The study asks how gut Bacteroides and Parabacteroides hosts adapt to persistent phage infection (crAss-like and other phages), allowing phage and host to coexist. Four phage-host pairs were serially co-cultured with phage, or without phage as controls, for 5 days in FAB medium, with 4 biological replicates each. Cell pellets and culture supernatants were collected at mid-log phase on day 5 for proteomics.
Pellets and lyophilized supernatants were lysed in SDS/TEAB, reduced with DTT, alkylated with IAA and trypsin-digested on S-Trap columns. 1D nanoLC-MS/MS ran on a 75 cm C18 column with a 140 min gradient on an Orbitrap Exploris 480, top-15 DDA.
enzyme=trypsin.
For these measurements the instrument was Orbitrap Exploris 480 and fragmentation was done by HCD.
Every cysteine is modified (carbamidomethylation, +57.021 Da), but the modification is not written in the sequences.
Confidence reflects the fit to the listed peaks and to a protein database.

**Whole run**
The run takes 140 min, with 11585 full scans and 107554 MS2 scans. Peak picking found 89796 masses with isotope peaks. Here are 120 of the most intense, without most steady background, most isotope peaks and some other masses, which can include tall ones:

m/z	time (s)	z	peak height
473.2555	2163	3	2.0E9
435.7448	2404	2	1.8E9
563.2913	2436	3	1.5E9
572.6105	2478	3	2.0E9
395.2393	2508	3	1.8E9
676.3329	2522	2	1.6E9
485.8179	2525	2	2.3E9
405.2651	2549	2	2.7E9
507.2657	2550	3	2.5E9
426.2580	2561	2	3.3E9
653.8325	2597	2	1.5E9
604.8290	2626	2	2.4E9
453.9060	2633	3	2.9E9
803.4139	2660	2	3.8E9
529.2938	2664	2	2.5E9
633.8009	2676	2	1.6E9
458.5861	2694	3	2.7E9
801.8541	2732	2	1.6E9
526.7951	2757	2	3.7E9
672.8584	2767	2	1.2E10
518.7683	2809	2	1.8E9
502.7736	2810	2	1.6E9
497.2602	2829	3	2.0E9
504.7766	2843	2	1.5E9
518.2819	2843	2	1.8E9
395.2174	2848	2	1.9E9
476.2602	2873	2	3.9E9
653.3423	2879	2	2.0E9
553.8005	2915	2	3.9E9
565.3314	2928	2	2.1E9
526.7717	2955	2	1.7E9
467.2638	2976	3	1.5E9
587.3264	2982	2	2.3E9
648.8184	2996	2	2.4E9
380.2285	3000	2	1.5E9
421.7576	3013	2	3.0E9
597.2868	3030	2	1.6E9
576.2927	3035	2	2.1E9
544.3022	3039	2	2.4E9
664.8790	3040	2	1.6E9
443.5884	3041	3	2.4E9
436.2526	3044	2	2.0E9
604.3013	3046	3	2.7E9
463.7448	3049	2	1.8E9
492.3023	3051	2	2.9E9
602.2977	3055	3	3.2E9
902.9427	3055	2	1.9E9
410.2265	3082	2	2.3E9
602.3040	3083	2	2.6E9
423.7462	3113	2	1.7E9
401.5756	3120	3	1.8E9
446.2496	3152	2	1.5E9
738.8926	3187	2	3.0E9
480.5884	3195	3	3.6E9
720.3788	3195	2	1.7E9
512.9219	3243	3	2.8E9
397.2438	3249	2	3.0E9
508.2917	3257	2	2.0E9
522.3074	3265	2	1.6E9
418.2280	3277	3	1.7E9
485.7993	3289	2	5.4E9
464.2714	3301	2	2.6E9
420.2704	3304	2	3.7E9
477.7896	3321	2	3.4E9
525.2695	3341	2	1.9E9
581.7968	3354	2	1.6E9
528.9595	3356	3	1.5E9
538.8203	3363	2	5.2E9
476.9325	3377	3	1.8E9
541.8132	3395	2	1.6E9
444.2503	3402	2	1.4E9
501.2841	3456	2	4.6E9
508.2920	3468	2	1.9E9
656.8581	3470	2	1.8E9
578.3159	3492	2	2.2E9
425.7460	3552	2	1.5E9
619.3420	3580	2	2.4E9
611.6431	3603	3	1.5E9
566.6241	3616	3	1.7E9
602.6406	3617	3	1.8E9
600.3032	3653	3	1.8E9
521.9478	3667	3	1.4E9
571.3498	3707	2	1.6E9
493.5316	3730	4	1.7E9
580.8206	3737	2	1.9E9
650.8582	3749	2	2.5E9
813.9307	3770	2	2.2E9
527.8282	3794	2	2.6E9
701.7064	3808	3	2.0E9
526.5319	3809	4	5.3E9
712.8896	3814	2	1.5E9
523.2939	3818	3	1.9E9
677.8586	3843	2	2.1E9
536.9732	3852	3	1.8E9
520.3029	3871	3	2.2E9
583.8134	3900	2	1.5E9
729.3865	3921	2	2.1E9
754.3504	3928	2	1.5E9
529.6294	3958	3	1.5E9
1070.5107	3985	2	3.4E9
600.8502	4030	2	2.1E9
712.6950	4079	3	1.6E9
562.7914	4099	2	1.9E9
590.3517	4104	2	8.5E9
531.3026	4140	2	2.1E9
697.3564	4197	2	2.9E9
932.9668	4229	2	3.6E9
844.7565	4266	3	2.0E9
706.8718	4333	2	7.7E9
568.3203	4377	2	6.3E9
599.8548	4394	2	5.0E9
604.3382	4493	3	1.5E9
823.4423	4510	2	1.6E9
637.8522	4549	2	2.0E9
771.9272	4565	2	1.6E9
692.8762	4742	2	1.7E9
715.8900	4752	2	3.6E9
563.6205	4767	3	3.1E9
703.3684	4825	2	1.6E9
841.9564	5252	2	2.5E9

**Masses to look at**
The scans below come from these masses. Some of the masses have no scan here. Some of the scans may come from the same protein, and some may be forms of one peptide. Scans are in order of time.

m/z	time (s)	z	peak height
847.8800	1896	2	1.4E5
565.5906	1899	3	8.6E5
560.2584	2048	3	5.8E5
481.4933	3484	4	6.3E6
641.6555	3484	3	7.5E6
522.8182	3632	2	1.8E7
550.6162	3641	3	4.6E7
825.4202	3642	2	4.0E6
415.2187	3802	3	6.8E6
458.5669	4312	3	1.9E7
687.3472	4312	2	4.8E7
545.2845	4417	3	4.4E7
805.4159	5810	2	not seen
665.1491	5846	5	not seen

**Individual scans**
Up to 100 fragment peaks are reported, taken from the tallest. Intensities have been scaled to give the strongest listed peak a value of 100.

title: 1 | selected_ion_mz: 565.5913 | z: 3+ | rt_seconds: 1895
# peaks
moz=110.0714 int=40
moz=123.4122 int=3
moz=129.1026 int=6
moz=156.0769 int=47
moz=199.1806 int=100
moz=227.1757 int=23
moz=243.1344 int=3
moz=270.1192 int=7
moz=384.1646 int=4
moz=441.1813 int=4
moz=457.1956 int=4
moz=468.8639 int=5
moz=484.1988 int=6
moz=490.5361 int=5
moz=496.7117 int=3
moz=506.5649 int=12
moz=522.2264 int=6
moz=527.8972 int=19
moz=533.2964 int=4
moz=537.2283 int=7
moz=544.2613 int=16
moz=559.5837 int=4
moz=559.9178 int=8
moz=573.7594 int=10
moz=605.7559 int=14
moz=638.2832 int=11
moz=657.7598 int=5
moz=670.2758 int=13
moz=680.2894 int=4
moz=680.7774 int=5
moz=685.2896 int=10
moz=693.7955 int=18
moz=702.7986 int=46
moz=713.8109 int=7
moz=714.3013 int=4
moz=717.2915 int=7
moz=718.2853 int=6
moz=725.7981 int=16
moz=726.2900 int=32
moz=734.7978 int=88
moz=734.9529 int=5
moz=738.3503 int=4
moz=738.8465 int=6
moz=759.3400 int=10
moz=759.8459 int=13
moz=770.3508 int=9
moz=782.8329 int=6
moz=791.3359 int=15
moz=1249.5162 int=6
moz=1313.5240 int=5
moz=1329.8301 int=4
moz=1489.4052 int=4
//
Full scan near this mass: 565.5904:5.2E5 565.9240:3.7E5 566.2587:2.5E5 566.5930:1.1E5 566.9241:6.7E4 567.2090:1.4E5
Rank 1: LIEEHQRM[+15.9949]EENNH
Conf.: firm, 99%
Lower-ranked matches: none found
Peak annotations: 199.1806: a2, 734.7978: y11^2, 156.0769: y1, 702.7986: y11-CH4SO^2, 110.0714: imm H, 726.2900: y11-NH3^2, 227.1757: b2, 527.8972: y12^3, 544.2613: parent-CH4SO^3, 725.7981: y11-H2O^2, 791.3359: y12^2, 605.7559: y9^2, 670.2758: y10^2, 759.8459: y12-CH4SO^2 M+1, 573.7594: y9-CH4SO^2, 759.3400: y12-CH4SO^2, 770.3508: b12^2, 559.9178: parent-NH3^3, 270.1192: y2, 537.2283: y8^2, 782.8329: y12-NH3^2, 384.1646: y3, 559.5837: parent-H2O^3, 243.1344: internal-IE

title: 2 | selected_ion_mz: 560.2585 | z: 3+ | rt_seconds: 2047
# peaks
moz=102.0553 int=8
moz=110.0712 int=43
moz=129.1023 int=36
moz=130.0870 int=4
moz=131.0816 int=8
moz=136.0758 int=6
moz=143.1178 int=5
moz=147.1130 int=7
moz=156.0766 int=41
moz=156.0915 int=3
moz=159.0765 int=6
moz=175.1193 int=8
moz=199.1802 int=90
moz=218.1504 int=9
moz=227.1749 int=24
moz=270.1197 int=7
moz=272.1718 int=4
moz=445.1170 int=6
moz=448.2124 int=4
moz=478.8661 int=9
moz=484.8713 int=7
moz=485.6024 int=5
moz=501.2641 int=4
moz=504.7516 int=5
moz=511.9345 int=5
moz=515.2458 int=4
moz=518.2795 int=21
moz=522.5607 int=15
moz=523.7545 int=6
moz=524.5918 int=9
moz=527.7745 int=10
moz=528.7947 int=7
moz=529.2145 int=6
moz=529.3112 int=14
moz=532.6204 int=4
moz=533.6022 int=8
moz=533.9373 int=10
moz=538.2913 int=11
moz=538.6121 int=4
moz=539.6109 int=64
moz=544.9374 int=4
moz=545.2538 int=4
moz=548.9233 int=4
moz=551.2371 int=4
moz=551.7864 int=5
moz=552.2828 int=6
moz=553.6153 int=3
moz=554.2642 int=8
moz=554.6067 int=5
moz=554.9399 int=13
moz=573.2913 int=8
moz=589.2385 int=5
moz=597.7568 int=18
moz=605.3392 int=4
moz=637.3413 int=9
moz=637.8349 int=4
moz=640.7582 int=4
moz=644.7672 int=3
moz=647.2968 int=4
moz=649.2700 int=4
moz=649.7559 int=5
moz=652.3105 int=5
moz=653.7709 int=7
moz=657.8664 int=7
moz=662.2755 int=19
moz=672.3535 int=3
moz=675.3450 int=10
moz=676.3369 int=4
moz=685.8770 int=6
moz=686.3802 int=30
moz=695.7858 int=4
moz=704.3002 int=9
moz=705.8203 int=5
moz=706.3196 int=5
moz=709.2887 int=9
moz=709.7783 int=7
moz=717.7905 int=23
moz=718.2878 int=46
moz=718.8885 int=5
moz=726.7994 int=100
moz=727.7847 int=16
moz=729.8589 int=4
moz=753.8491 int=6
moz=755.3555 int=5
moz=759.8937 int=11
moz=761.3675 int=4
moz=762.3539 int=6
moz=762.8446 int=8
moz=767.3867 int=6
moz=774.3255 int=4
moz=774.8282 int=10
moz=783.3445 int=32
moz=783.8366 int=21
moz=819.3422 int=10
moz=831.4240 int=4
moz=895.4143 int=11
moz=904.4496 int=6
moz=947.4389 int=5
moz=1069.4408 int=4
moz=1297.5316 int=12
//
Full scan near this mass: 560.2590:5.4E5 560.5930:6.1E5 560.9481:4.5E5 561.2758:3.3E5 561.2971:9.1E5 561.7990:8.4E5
Compared with scan 1, the neutral mass is about 16.00 Da lighter. Shared peaks include that scan's b2, y1 and y2. Shifted by that mass, divided by the ion's charge: that scan's b12^2 to 762.3539, y9^2 to 597.7568, y10^2 to 662.2755, y11^2 to 726.7994, y12^2 to 783.3445.
Rank 1: LIEEHQRMEENNH
Conf.: firm, 98%
Lower-ranked matches: none found
Peak annotations: 726.7994: y11^2, 199.1802: a2, 718.2878: y11-NH3^2, 110.0712: imm H, 156.0766: y1, 783.3445: y12^2, 227.1749: b2, 717.7905: y11-H2O^2, 662.2755: y10^2, 597.7568: y9^2, 522.5607: y12^3, 774.8282: y12-NH3^2, 102.0553: imm E, 270.1197: y2, 484.8713: y11^3, 653.7709: y10-NH3^2, 762.3539: b12^2, 589.2385: y9-NH3^2, 545.2538: internal-QRME

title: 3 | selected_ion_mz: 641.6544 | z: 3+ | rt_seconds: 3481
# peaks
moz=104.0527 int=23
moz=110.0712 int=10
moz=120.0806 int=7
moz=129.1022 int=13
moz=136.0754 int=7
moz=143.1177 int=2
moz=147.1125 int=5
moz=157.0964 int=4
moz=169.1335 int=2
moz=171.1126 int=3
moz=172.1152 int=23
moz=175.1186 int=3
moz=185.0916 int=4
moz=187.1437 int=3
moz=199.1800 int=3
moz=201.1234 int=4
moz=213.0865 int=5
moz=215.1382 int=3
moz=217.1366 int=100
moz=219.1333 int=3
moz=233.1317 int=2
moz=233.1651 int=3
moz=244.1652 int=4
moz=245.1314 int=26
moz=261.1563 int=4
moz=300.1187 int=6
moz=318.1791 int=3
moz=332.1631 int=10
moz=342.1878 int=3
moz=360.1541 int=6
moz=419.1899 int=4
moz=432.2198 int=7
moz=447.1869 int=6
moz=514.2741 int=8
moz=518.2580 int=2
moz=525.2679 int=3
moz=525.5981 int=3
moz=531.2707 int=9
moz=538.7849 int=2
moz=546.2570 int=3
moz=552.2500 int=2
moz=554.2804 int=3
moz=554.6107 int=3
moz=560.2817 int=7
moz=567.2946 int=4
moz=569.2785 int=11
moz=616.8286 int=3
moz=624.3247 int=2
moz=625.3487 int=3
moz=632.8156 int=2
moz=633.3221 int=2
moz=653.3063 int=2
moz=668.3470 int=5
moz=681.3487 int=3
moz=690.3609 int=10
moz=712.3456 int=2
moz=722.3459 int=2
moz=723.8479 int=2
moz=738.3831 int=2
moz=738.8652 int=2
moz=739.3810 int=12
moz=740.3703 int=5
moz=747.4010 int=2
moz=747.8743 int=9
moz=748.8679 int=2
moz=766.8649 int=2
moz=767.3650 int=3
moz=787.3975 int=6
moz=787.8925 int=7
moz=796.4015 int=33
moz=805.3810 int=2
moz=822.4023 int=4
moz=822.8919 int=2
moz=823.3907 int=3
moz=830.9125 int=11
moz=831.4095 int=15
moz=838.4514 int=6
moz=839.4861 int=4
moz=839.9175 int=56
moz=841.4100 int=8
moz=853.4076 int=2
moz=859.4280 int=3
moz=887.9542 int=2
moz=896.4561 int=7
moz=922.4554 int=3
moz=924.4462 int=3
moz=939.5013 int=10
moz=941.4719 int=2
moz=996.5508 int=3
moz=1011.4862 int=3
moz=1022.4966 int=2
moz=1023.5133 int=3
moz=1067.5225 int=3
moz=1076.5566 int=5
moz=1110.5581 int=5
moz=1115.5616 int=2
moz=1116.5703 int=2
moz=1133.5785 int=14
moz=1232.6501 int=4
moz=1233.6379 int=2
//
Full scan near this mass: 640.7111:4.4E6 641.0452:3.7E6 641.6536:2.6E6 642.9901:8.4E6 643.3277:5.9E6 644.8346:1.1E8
Rank 1: MISPDFVGHTVAVHNGNK
Conf.: firm, 99%
Lower-ranked matches: none found
Peak annotations: 217.1366: a2, 839.9175: y16^2, 796.4015: y15^2, 245.1314: b2, 104.0527: imm M, 831.4095: y16-NH3^2, 1133.5785: y11, 129.1022: y1-H2O, 739.3810: y7, 569.2785: y5, 830.9125: y16-H2O^2, 690.3609: y13^2, 110.0712: imm H, 332.1631: b3, 939.5013: y9, 747.8743: y14^2, 531.2707: y15^3, 787.8925: y15-NH3^2, 560.2817: y16^3, 896.4561: y17^2, 120.0806: imm F, 432.2198: y4, 787.3975: y15-H2O^2, 838.4514: y8, 300.1187: internal-SPD, 360.1541: internal-PDF, 447.1869: internal-SPDF, 1076.5566: y10, 147.1125: y1, 213.0865: internal-PD, 668.3470: y6, 201.1234: internal-IS, 157.0964: internal-VG, 567.2946: y11^2, 1232.6501: y12, 419.1899: internal-DFVG, 185.0916: internal-SP, 261.1563: y2, 616.8286: y12^2, 318.1791: y3, 823.3907: b16-NH3^2, 171.1126: internal-VA, 887.9542: y17-NH3^2, 143.1177: internal-VA-CO, 552.2500: y5-NH3, 1116.5703: y11-H2O M+1, 538.7849: y10^2, 738.8652: y14-H2O^2, 653.3063: internal-PDFVGH, 1115.5616: y11-H2O

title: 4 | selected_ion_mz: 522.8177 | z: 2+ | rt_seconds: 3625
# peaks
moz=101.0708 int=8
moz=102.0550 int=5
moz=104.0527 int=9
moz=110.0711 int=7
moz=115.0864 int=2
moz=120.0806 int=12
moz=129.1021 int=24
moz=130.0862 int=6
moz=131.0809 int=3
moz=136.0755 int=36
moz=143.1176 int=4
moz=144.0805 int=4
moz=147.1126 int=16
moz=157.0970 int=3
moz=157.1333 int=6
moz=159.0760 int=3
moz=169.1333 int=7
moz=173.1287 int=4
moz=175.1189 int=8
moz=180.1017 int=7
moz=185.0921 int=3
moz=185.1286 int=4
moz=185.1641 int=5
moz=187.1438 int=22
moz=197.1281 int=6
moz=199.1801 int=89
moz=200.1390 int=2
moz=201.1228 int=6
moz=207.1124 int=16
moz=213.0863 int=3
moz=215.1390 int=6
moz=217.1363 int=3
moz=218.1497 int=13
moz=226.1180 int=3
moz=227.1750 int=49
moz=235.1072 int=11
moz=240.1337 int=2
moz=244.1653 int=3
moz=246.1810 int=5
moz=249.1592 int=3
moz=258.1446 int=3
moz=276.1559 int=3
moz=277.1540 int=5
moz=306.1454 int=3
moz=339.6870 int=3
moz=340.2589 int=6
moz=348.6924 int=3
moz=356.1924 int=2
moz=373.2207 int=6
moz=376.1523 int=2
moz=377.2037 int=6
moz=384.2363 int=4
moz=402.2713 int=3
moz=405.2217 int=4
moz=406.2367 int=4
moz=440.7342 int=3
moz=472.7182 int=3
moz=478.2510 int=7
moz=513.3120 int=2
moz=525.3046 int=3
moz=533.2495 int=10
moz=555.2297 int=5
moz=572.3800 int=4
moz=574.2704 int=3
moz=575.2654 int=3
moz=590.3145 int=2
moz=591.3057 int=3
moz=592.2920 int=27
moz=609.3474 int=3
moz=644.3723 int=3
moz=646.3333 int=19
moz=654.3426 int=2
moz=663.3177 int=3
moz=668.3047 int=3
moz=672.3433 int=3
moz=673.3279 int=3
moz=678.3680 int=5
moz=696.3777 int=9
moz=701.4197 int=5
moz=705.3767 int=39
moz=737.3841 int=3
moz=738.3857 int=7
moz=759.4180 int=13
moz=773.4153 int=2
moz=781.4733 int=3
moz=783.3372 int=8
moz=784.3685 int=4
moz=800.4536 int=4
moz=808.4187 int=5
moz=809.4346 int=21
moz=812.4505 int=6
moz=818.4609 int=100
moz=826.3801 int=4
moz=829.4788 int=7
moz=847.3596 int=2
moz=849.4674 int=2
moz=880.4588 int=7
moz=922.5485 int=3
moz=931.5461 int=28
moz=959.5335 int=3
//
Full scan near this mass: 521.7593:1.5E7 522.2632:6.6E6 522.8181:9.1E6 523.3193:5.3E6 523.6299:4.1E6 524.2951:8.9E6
Rank 1: ILLINTTEK
Conf.: firm, 99%
Lower-ranked matches: none found
Peak annotations: 818.4609: y7, 199.1801: a2, 227.1750: b2, 705.3767: y6, 931.5461: y8, 592.2920: y5, 129.1021: y1-H2O, 147.1126: y1, 478.2510: y4, 130.0862: y1-NH3, 377.2037: y3, 340.2589: b3, 102.0550: imm E, 800.4536: y7-H2O, 276.1559: y2, 575.2654: y5-NH3, 258.1446: y2-H2O
Looks chimeric with: NRIPQSLILCPTR [z=3] - 175.1189: y1, 373.2207: y3, 384.2363: b3, 533.2495: y4, 609.3474: b5, 646.3333: y5, 696.3777: b6, 759.4180: y6, 922.5485: b8, 959.5335: y8

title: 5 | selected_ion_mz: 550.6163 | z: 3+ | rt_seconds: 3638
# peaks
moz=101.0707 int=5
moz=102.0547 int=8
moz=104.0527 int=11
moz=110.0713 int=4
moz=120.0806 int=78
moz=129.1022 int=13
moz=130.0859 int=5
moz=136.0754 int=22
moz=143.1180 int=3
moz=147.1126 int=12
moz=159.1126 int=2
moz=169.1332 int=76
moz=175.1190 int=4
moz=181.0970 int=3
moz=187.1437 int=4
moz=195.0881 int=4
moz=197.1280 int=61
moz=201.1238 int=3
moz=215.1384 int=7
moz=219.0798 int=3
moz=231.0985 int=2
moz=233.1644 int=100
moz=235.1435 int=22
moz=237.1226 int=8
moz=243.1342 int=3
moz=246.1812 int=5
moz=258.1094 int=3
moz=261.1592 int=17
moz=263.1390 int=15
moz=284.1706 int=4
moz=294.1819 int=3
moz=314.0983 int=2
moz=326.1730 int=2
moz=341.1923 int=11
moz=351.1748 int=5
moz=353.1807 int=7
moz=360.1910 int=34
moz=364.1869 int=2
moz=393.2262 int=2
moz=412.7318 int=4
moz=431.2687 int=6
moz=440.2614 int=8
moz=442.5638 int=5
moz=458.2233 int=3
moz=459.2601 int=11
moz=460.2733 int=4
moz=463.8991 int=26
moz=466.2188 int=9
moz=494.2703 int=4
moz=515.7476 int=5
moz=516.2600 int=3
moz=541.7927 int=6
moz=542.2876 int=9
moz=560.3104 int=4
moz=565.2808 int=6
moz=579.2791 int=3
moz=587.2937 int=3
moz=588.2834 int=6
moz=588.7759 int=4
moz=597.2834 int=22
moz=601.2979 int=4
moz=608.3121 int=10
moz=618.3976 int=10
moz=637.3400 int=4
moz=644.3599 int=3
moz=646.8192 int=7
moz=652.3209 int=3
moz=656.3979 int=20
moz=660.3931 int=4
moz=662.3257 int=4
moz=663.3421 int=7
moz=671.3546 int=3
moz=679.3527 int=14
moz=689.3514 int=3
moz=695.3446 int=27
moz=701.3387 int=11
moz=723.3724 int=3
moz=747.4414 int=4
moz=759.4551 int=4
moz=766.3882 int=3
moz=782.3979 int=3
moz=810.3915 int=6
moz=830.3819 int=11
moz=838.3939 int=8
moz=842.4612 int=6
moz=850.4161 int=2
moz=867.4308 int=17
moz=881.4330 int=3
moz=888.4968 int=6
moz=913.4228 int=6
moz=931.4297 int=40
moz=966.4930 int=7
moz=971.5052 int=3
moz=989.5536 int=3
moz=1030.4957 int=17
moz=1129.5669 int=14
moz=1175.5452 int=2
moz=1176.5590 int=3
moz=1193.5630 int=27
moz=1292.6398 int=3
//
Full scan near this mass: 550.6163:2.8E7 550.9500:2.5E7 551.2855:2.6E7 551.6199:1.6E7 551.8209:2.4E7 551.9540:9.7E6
Rank 1: FIPVYVTENM[+15.9949]VGHK
Conf.: firm, 99%
Lower-ranked matches: none found
Peak annotations: 233.1644: a2, 120.0806: imm F, 169.1332: internal-PV-CO, 197.1280: internal-PV, 931.4297: y8, 360.1910: internal-PVY, 1193.5630: y10, 695.3446: y12^2, 463.8991: y12^3, 235.1435: internal-VY-CO, 136.0754: imm Y, 597.2834: y10^2, 261.1592: b2, 1030.4957: y9, 867.4308: y8-CH4SO, 263.1390: internal-VY, 1129.5669: y10-CH4SO, 129.1022: y1-H2O, 147.1126: y1, 459.2601: internal-PVYV, 830.3819: y7, 701.3387: y6, 104.0527: imm M, 341.1923: y3, 466.2188: y8^2, 440.2614: y4, 102.0547: imm E, 646.8192: y11^2, 966.4930: y9-CH4SO, 663.3421: y12-CH4SO^2, 588.2834: y10-H2O^2, 913.4228: y8-H2O, 565.2808: y10-CH4SO^2, 351.1748: y6^2, 515.7476: y9^2, 130.0859: y1-NH3, 110.0713: imm H, 588.7759: y10-NH3^2, 560.3104: internal-PVYVT, 637.3400: y6-CH4SO, 284.1706: y2, 195.0881: internal-GH, 587.2937: y5, 689.3514: internal-PVYVTE, 766.3882: y7-CH4SO, 201.1238: internal-VT, 1292.6398: y11, 231.0985: internal-TE, 364.1869: internal-YVT, 1175.5452: y10-H2O
Looks chimeric with: IEKEGLTAMANTAFR [z=3] - 175.1190: y1, 243.1342: b2, 393.2262: y3, 494.2703: y4, 608.3121: y5, 679.3527: y6, 810.3915: y7, 842.4612: b8, 881.4330: y8

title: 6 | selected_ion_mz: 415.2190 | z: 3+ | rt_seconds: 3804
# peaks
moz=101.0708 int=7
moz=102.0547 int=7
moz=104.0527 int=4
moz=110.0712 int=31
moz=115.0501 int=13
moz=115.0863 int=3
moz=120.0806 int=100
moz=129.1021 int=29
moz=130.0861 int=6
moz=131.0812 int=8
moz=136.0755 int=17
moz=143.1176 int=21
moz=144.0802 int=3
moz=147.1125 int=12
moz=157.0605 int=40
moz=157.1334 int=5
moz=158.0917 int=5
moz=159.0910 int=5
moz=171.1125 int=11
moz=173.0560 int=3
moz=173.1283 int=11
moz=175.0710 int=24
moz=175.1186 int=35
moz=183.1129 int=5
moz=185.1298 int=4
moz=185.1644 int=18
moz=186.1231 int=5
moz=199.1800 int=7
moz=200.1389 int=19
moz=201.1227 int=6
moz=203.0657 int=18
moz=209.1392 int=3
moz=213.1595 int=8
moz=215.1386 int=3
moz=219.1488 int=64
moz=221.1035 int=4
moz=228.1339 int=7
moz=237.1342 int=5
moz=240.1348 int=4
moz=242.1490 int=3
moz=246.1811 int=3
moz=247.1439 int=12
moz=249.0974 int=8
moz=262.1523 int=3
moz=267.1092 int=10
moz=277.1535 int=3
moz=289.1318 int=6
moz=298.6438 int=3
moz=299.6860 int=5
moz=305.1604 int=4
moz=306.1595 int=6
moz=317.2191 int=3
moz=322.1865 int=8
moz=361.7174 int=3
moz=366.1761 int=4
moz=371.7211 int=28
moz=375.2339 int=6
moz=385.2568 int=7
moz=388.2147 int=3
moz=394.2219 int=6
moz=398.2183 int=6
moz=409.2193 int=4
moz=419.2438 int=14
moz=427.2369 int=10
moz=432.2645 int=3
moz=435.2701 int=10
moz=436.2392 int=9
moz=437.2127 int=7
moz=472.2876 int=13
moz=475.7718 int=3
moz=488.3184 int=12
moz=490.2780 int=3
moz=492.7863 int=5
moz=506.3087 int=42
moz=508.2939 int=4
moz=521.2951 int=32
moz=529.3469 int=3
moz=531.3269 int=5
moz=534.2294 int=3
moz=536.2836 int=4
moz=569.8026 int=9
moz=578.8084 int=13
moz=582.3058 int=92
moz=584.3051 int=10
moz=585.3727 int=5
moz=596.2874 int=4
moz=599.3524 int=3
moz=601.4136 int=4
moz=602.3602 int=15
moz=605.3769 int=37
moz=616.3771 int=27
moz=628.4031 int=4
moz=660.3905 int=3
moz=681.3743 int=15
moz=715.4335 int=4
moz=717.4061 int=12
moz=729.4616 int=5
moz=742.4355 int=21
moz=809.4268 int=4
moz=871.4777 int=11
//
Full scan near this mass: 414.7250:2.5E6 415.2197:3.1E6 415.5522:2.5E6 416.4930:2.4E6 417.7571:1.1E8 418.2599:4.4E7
Rank 1: DSGHILDAFLR
Conf.: good, 90%
Lower-ranked matches: none found
Peak annotations: 120.0806: imm F, 506.3087: y4, 175.1186: y1, 521.2951: y9^2, 110.0712: imm H, 175.0710: a2, 203.0657: b2, 435.2701: y3, 158.0917: y1-NH3, 492.7863: y8^2, 409.2193: parent-H2O^3

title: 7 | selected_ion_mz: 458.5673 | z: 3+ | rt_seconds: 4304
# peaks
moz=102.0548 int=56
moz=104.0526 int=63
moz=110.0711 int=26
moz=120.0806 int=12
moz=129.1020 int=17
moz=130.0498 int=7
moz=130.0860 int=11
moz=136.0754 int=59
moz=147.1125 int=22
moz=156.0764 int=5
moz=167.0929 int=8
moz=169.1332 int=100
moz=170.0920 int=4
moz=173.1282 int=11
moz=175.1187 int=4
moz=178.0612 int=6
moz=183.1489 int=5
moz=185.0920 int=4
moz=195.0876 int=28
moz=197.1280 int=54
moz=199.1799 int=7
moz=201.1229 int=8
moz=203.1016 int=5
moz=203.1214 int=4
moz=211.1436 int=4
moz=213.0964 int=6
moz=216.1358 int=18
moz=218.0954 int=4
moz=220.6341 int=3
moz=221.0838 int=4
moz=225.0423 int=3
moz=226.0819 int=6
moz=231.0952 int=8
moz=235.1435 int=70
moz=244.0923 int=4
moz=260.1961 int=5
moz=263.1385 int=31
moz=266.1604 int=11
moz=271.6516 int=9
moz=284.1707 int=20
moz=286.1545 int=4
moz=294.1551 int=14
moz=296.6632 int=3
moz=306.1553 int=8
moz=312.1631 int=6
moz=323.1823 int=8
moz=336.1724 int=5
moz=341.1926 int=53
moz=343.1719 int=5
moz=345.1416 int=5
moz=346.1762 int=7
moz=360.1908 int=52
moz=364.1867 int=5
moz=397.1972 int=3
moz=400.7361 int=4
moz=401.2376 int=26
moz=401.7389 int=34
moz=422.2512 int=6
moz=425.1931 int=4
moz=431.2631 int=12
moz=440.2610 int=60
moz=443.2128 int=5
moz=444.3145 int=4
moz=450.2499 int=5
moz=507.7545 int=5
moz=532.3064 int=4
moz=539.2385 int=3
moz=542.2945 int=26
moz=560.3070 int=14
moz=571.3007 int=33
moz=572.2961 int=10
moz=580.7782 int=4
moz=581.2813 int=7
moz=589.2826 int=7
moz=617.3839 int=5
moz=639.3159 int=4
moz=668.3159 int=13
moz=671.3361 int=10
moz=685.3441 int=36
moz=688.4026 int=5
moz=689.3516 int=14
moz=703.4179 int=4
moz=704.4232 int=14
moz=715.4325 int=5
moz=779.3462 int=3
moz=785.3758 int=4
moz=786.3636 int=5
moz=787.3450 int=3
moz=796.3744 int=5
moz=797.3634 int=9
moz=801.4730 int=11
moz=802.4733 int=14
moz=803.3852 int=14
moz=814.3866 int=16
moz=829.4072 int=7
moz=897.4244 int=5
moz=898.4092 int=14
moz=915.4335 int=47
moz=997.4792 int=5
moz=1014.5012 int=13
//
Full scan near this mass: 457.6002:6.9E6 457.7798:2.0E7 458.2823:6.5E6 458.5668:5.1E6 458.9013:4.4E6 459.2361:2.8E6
Relative to scan 5, this peptide measures about 276.15 Da lighter. Shared peaks include scan 5's y1, y2, y3 and y4.
Rank 1: PVYVTENMVGHK
Conf.: firm, 99%
Lower-ranked matches: none found
Peak annotations: 169.1332: a2, 235.1435: internal-VY-CO, 104.0526: imm M, 440.2610: y4, 136.0754: imm Y, 102.0548: imm E, 197.1280: b2, 341.1926: y3, 360.1908: b3, 915.4335: y8, 685.3441: y6, 571.3007: y5, 263.1385: internal-VY, 195.0876: internal-GH, 110.0711: imm H, 542.2945: b5-H2O, 147.1125: y1, 284.1707: y2, 129.1020: y1-H2O, 814.3866: y7, 898.4092: y8-NH3, 560.3070: b5, 803.3852: b7, 689.3516: b6, 294.1551: internal-VGH, 668.3159: y6-NH3, 1014.5012: y9, 130.0860: y1-NH3, 266.1604: y2-H2O, 173.1282: internal-VT-CO, 671.3361: b6-H2O, 797.3634: y7-NH3, 201.1229: internal-VT, 231.0952: internal-TE, 167.0929: internal-GH-CO, 323.1823: y3-H2O, 589.2826: y10^2, 346.1762: internal-YVT-H2O, 422.2512: y4-H2O, 226.0819: internal-EN-H2O, 343.1719: y6^2, 364.1867: internal-YVT, 345.1416: internal-TEN, 997.4792: y9-NH3, 203.1016: internal-TE-CO, 507.7545: y9^2, 897.4244: y8-H2O, 796.3744: y7-H2O, 786.3636: b7-NH3, 580.7782: y10-NH3^2, 425.1931: internal-MVGH, 286.1545: y5^2, 244.0923: internal-EN, 785.3758: b7-H2O, 220.6341: y4^2

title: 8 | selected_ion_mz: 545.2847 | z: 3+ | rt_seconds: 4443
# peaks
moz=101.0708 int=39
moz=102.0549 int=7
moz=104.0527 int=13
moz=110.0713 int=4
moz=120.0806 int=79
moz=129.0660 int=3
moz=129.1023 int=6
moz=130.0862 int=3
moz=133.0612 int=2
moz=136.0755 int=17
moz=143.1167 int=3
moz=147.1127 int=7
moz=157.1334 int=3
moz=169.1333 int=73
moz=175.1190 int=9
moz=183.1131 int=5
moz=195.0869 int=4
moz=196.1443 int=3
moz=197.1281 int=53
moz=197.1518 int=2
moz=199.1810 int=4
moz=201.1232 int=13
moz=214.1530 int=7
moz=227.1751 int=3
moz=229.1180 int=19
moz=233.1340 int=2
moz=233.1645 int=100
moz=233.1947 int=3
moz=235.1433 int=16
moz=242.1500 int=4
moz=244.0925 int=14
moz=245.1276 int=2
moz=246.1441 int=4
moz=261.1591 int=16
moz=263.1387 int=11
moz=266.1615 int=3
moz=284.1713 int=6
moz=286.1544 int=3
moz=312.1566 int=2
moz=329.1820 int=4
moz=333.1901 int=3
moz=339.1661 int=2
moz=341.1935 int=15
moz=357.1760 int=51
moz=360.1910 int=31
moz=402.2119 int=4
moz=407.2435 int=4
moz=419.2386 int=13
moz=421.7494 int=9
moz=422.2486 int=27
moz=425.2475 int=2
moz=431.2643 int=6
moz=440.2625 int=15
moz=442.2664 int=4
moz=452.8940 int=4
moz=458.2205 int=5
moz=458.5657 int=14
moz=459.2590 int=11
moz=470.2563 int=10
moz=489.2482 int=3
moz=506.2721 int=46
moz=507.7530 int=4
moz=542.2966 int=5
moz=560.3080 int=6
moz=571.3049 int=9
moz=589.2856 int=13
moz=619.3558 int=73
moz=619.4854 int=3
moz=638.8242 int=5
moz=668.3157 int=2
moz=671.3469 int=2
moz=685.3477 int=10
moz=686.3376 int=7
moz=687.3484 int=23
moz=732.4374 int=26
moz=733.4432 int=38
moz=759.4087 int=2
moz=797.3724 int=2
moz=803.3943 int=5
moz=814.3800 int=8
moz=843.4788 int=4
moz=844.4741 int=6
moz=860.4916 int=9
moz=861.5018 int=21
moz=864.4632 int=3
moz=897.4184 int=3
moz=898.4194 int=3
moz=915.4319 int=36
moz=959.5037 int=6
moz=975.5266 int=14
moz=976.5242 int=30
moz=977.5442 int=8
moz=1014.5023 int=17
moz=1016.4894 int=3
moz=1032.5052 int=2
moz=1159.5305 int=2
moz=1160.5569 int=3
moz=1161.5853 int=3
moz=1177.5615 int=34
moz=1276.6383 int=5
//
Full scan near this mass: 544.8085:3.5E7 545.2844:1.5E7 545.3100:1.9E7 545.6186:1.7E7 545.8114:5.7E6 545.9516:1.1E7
Against scan 5, this peptide measures about 15.99 Da lighter. The peaks in common include that scan's b2, y1, y2, y3 and y4. Moved by the same mass, divided by the ion's charge: scan 5's y5 to 571.3049, y6 to 685.3477, y7 to 814.3800, y8 to 915.4319, y8^2 to 458.2205.
Rank 1: FIPVYVTENMVGHK
Conf.: firm, 99%
Lower-ranked matches: none found
Peak annotations: 233.1645: a2, 120.0806: imm F, 915.4319: y8, 1177.5615: y10, 360.1910: internal-PVY, 422.2486: y4-H2O, 687.3484: y12^2, 136.0755: imm Y, 1014.5023: y9, 261.1591: b2, 341.1935: y3, 440.2625: y4, 458.5657: y12^3, 104.0527: imm M, 589.2856: y10^2, 459.2590: internal-PVYV, 685.3477: y6, 571.3049: y5, 814.3800: y7, 102.0549: imm E, 147.1127: y1, 129.1023: y1-H2O, 284.1713: y2, 560.3080: internal-PVYVT, 458.2205: y8^2, 1276.6383: y11, 638.8242: y11^2, 110.0713: imm H, 507.7530: y9^2, 898.4194: y8-NH3, 266.1615: y2-H2O, 130.0862: y1-NH3, 286.1544: y5^2, 897.4184: y8-H2O, 668.3157: y6-NH3, 797.3724: y7-NH3
Looks chimeric with: IDQIISPFR [z=2] - 175.1190: y1, 229.1180: b2, 357.1760: b3, 419.2386: y3, 506.2721: y4, 619.3558: y5, 732.4374: y6, 975.5266: y8

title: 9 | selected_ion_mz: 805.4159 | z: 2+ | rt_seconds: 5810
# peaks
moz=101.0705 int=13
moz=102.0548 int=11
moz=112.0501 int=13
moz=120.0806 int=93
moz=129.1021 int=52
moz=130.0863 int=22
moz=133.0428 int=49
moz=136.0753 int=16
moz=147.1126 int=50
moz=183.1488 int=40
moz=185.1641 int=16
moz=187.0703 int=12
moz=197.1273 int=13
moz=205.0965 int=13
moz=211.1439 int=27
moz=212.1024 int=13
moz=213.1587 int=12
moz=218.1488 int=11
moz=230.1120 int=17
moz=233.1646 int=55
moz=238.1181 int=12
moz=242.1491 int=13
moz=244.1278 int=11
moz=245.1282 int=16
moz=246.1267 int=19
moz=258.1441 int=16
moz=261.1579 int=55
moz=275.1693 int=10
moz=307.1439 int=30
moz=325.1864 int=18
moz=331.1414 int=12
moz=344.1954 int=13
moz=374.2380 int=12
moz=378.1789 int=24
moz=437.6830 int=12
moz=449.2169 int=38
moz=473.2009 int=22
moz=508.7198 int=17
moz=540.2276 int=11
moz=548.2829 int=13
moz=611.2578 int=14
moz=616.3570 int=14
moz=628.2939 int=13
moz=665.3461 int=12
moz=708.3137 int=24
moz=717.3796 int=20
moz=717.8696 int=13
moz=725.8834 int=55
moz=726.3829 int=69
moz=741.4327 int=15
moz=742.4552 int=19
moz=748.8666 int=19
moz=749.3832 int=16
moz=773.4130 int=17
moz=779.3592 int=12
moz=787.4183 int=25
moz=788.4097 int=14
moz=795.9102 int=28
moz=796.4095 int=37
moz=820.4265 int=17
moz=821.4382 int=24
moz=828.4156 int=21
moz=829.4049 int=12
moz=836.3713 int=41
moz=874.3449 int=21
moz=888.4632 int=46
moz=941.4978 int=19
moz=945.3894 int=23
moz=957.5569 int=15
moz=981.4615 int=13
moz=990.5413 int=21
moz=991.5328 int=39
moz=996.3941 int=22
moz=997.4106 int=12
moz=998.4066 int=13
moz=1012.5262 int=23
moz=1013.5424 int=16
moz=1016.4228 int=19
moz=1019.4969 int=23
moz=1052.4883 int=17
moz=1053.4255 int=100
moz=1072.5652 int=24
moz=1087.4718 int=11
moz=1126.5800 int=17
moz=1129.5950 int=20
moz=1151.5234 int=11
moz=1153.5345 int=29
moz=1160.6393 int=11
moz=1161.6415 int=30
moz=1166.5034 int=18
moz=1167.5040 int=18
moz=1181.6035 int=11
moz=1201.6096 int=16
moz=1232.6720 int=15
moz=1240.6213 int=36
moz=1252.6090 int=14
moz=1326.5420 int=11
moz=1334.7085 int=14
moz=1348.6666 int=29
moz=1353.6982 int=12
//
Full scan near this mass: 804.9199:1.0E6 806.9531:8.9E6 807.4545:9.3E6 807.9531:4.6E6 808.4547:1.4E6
Rank 1: GTPLNNALYEFIEK at M+1
Conf.: firm, 99%
Lower-ranked matches: none found
Peak annotations: 120.0806: imm F, 726.3829: y12^2 M+1, 725.8834: y12^2, 129.1021: y1-H2O, 147.1126: y1, 796.4095: parent-NH3^2, 1240.6213: y10, 795.9102: parent-H2O^2, 1012.5262: y8, 130.0863: y1-NH3, 828.4156: y6, 941.4978: y7, 325.1864: internal-PLN, 1126.5800: y9, 136.0753: imm Y, 258.1441: y2-H2O, 1353.6982: y11, 238.1181: b3-H2O, 665.3461: y5, 102.0548: imm E

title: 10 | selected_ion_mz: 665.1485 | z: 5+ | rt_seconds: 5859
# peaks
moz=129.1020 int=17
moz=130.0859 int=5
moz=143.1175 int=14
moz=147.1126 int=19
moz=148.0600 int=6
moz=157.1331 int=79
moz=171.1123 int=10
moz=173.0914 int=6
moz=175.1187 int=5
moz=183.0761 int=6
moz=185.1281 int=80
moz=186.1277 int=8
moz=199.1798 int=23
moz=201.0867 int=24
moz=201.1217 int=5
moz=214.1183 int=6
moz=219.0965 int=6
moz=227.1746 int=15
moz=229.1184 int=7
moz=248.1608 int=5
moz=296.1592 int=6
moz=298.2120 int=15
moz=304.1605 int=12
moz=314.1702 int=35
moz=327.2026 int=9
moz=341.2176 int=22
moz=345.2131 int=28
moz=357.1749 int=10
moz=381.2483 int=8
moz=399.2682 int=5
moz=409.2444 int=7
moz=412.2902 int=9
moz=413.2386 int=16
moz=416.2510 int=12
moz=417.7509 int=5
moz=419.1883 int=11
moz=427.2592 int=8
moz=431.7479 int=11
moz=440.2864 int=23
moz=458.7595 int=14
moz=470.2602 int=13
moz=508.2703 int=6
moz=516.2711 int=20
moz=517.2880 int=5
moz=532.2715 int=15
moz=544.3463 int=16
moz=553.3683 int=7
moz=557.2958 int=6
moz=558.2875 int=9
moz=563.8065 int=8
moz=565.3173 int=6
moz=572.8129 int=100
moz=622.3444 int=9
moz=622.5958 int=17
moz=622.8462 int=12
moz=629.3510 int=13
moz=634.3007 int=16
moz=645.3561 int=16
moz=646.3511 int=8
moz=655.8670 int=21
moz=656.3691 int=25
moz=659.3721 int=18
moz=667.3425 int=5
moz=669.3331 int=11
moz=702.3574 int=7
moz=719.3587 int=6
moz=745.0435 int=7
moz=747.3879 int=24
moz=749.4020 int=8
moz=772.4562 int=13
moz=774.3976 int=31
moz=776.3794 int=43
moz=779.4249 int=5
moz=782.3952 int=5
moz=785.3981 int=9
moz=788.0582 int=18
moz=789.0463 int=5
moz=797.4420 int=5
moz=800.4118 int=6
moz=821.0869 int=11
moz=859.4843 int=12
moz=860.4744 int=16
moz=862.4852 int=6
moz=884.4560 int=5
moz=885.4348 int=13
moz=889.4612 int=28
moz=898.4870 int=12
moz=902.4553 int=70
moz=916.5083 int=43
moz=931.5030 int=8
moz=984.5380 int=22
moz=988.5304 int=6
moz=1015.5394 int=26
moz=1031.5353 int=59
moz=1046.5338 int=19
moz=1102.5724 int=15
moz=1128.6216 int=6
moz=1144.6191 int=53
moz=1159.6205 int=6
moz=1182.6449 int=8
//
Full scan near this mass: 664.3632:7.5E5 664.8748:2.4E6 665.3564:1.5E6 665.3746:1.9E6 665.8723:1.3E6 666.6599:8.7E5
Rank 1: no reliable match
Several fragments fit a peptide of similar m/z: EALIQEILDER [z=2] - 175.1187: y1, 201.0867: b2, 304.1605: y2, 314.1702: b3, 419.1883: y3, 532.2715: y4, 645.3561: y5, 774.3976: y6, 797.4420: b7, 902.4553: y7, 1015.5394: y8, 1128.6216: y9

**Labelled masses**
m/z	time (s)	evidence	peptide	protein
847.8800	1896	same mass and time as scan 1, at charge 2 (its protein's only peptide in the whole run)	LIEEHQRM[+15.9949]EENNH	DUF4369 domain-containing protein (A0A412P433) (rests on one peptide)
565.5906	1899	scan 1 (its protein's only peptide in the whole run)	LIEEHQRM[+15.9949]EENNH	DUF4369 domain-containing protein (A0A412P433) (rests on one peptide)
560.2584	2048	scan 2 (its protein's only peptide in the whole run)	LIEEHQRMEENNH	DUF4369 domain-containing protein (A0A412P433) (rests on one peptide)
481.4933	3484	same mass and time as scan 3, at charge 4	MISPDFVGHTVAVHNGNK	rpsS
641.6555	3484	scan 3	MISPDFVGHTVAVHNGNK	rpsS
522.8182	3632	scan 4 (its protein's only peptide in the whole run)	ILLINTTEK	Glycosyltransferase, group 1 family protein (A0A139LJE0) (rests on one peptide)
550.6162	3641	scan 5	FIPVYVTENM[+15.9949]VGHK	rpsS
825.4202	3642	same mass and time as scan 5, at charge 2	FIPVYVTENM[+15.9949]VGHK	rpsS
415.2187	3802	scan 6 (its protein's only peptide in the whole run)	DSGHILDAFLR	Uncharacterized protein (Q8G9E0) (rests on one peptide)
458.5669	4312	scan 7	PVYVTENMVGHK	rpsS
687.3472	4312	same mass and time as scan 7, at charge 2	PVYVTENMVGHK	rpsS
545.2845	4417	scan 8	FIPVYVTENMVGHK	rpsS
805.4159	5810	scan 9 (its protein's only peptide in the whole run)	GTPLNNALYEFIEK at M+1	DUF4369 domain-containing protein (A0A412P433) (rests on one peptide)
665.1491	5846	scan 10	unlabelled	-

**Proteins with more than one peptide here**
- Scans 1, 2 and 9: 2 peptides of DUF4369 domain-containing protein (DWX27_18740, A0A412P433, Bacteroides intestinalis). These scans cover residues 109-122 and 232-244 of its 244 residues.
- Scans 3, 5, 7 and 8: 3 peptides of Small ribosomal subunit protein uS19 (rpsS, Q8A480, Bacteroides thetaiotaomicron). These scans cover residues 39-70 of its 89 residues.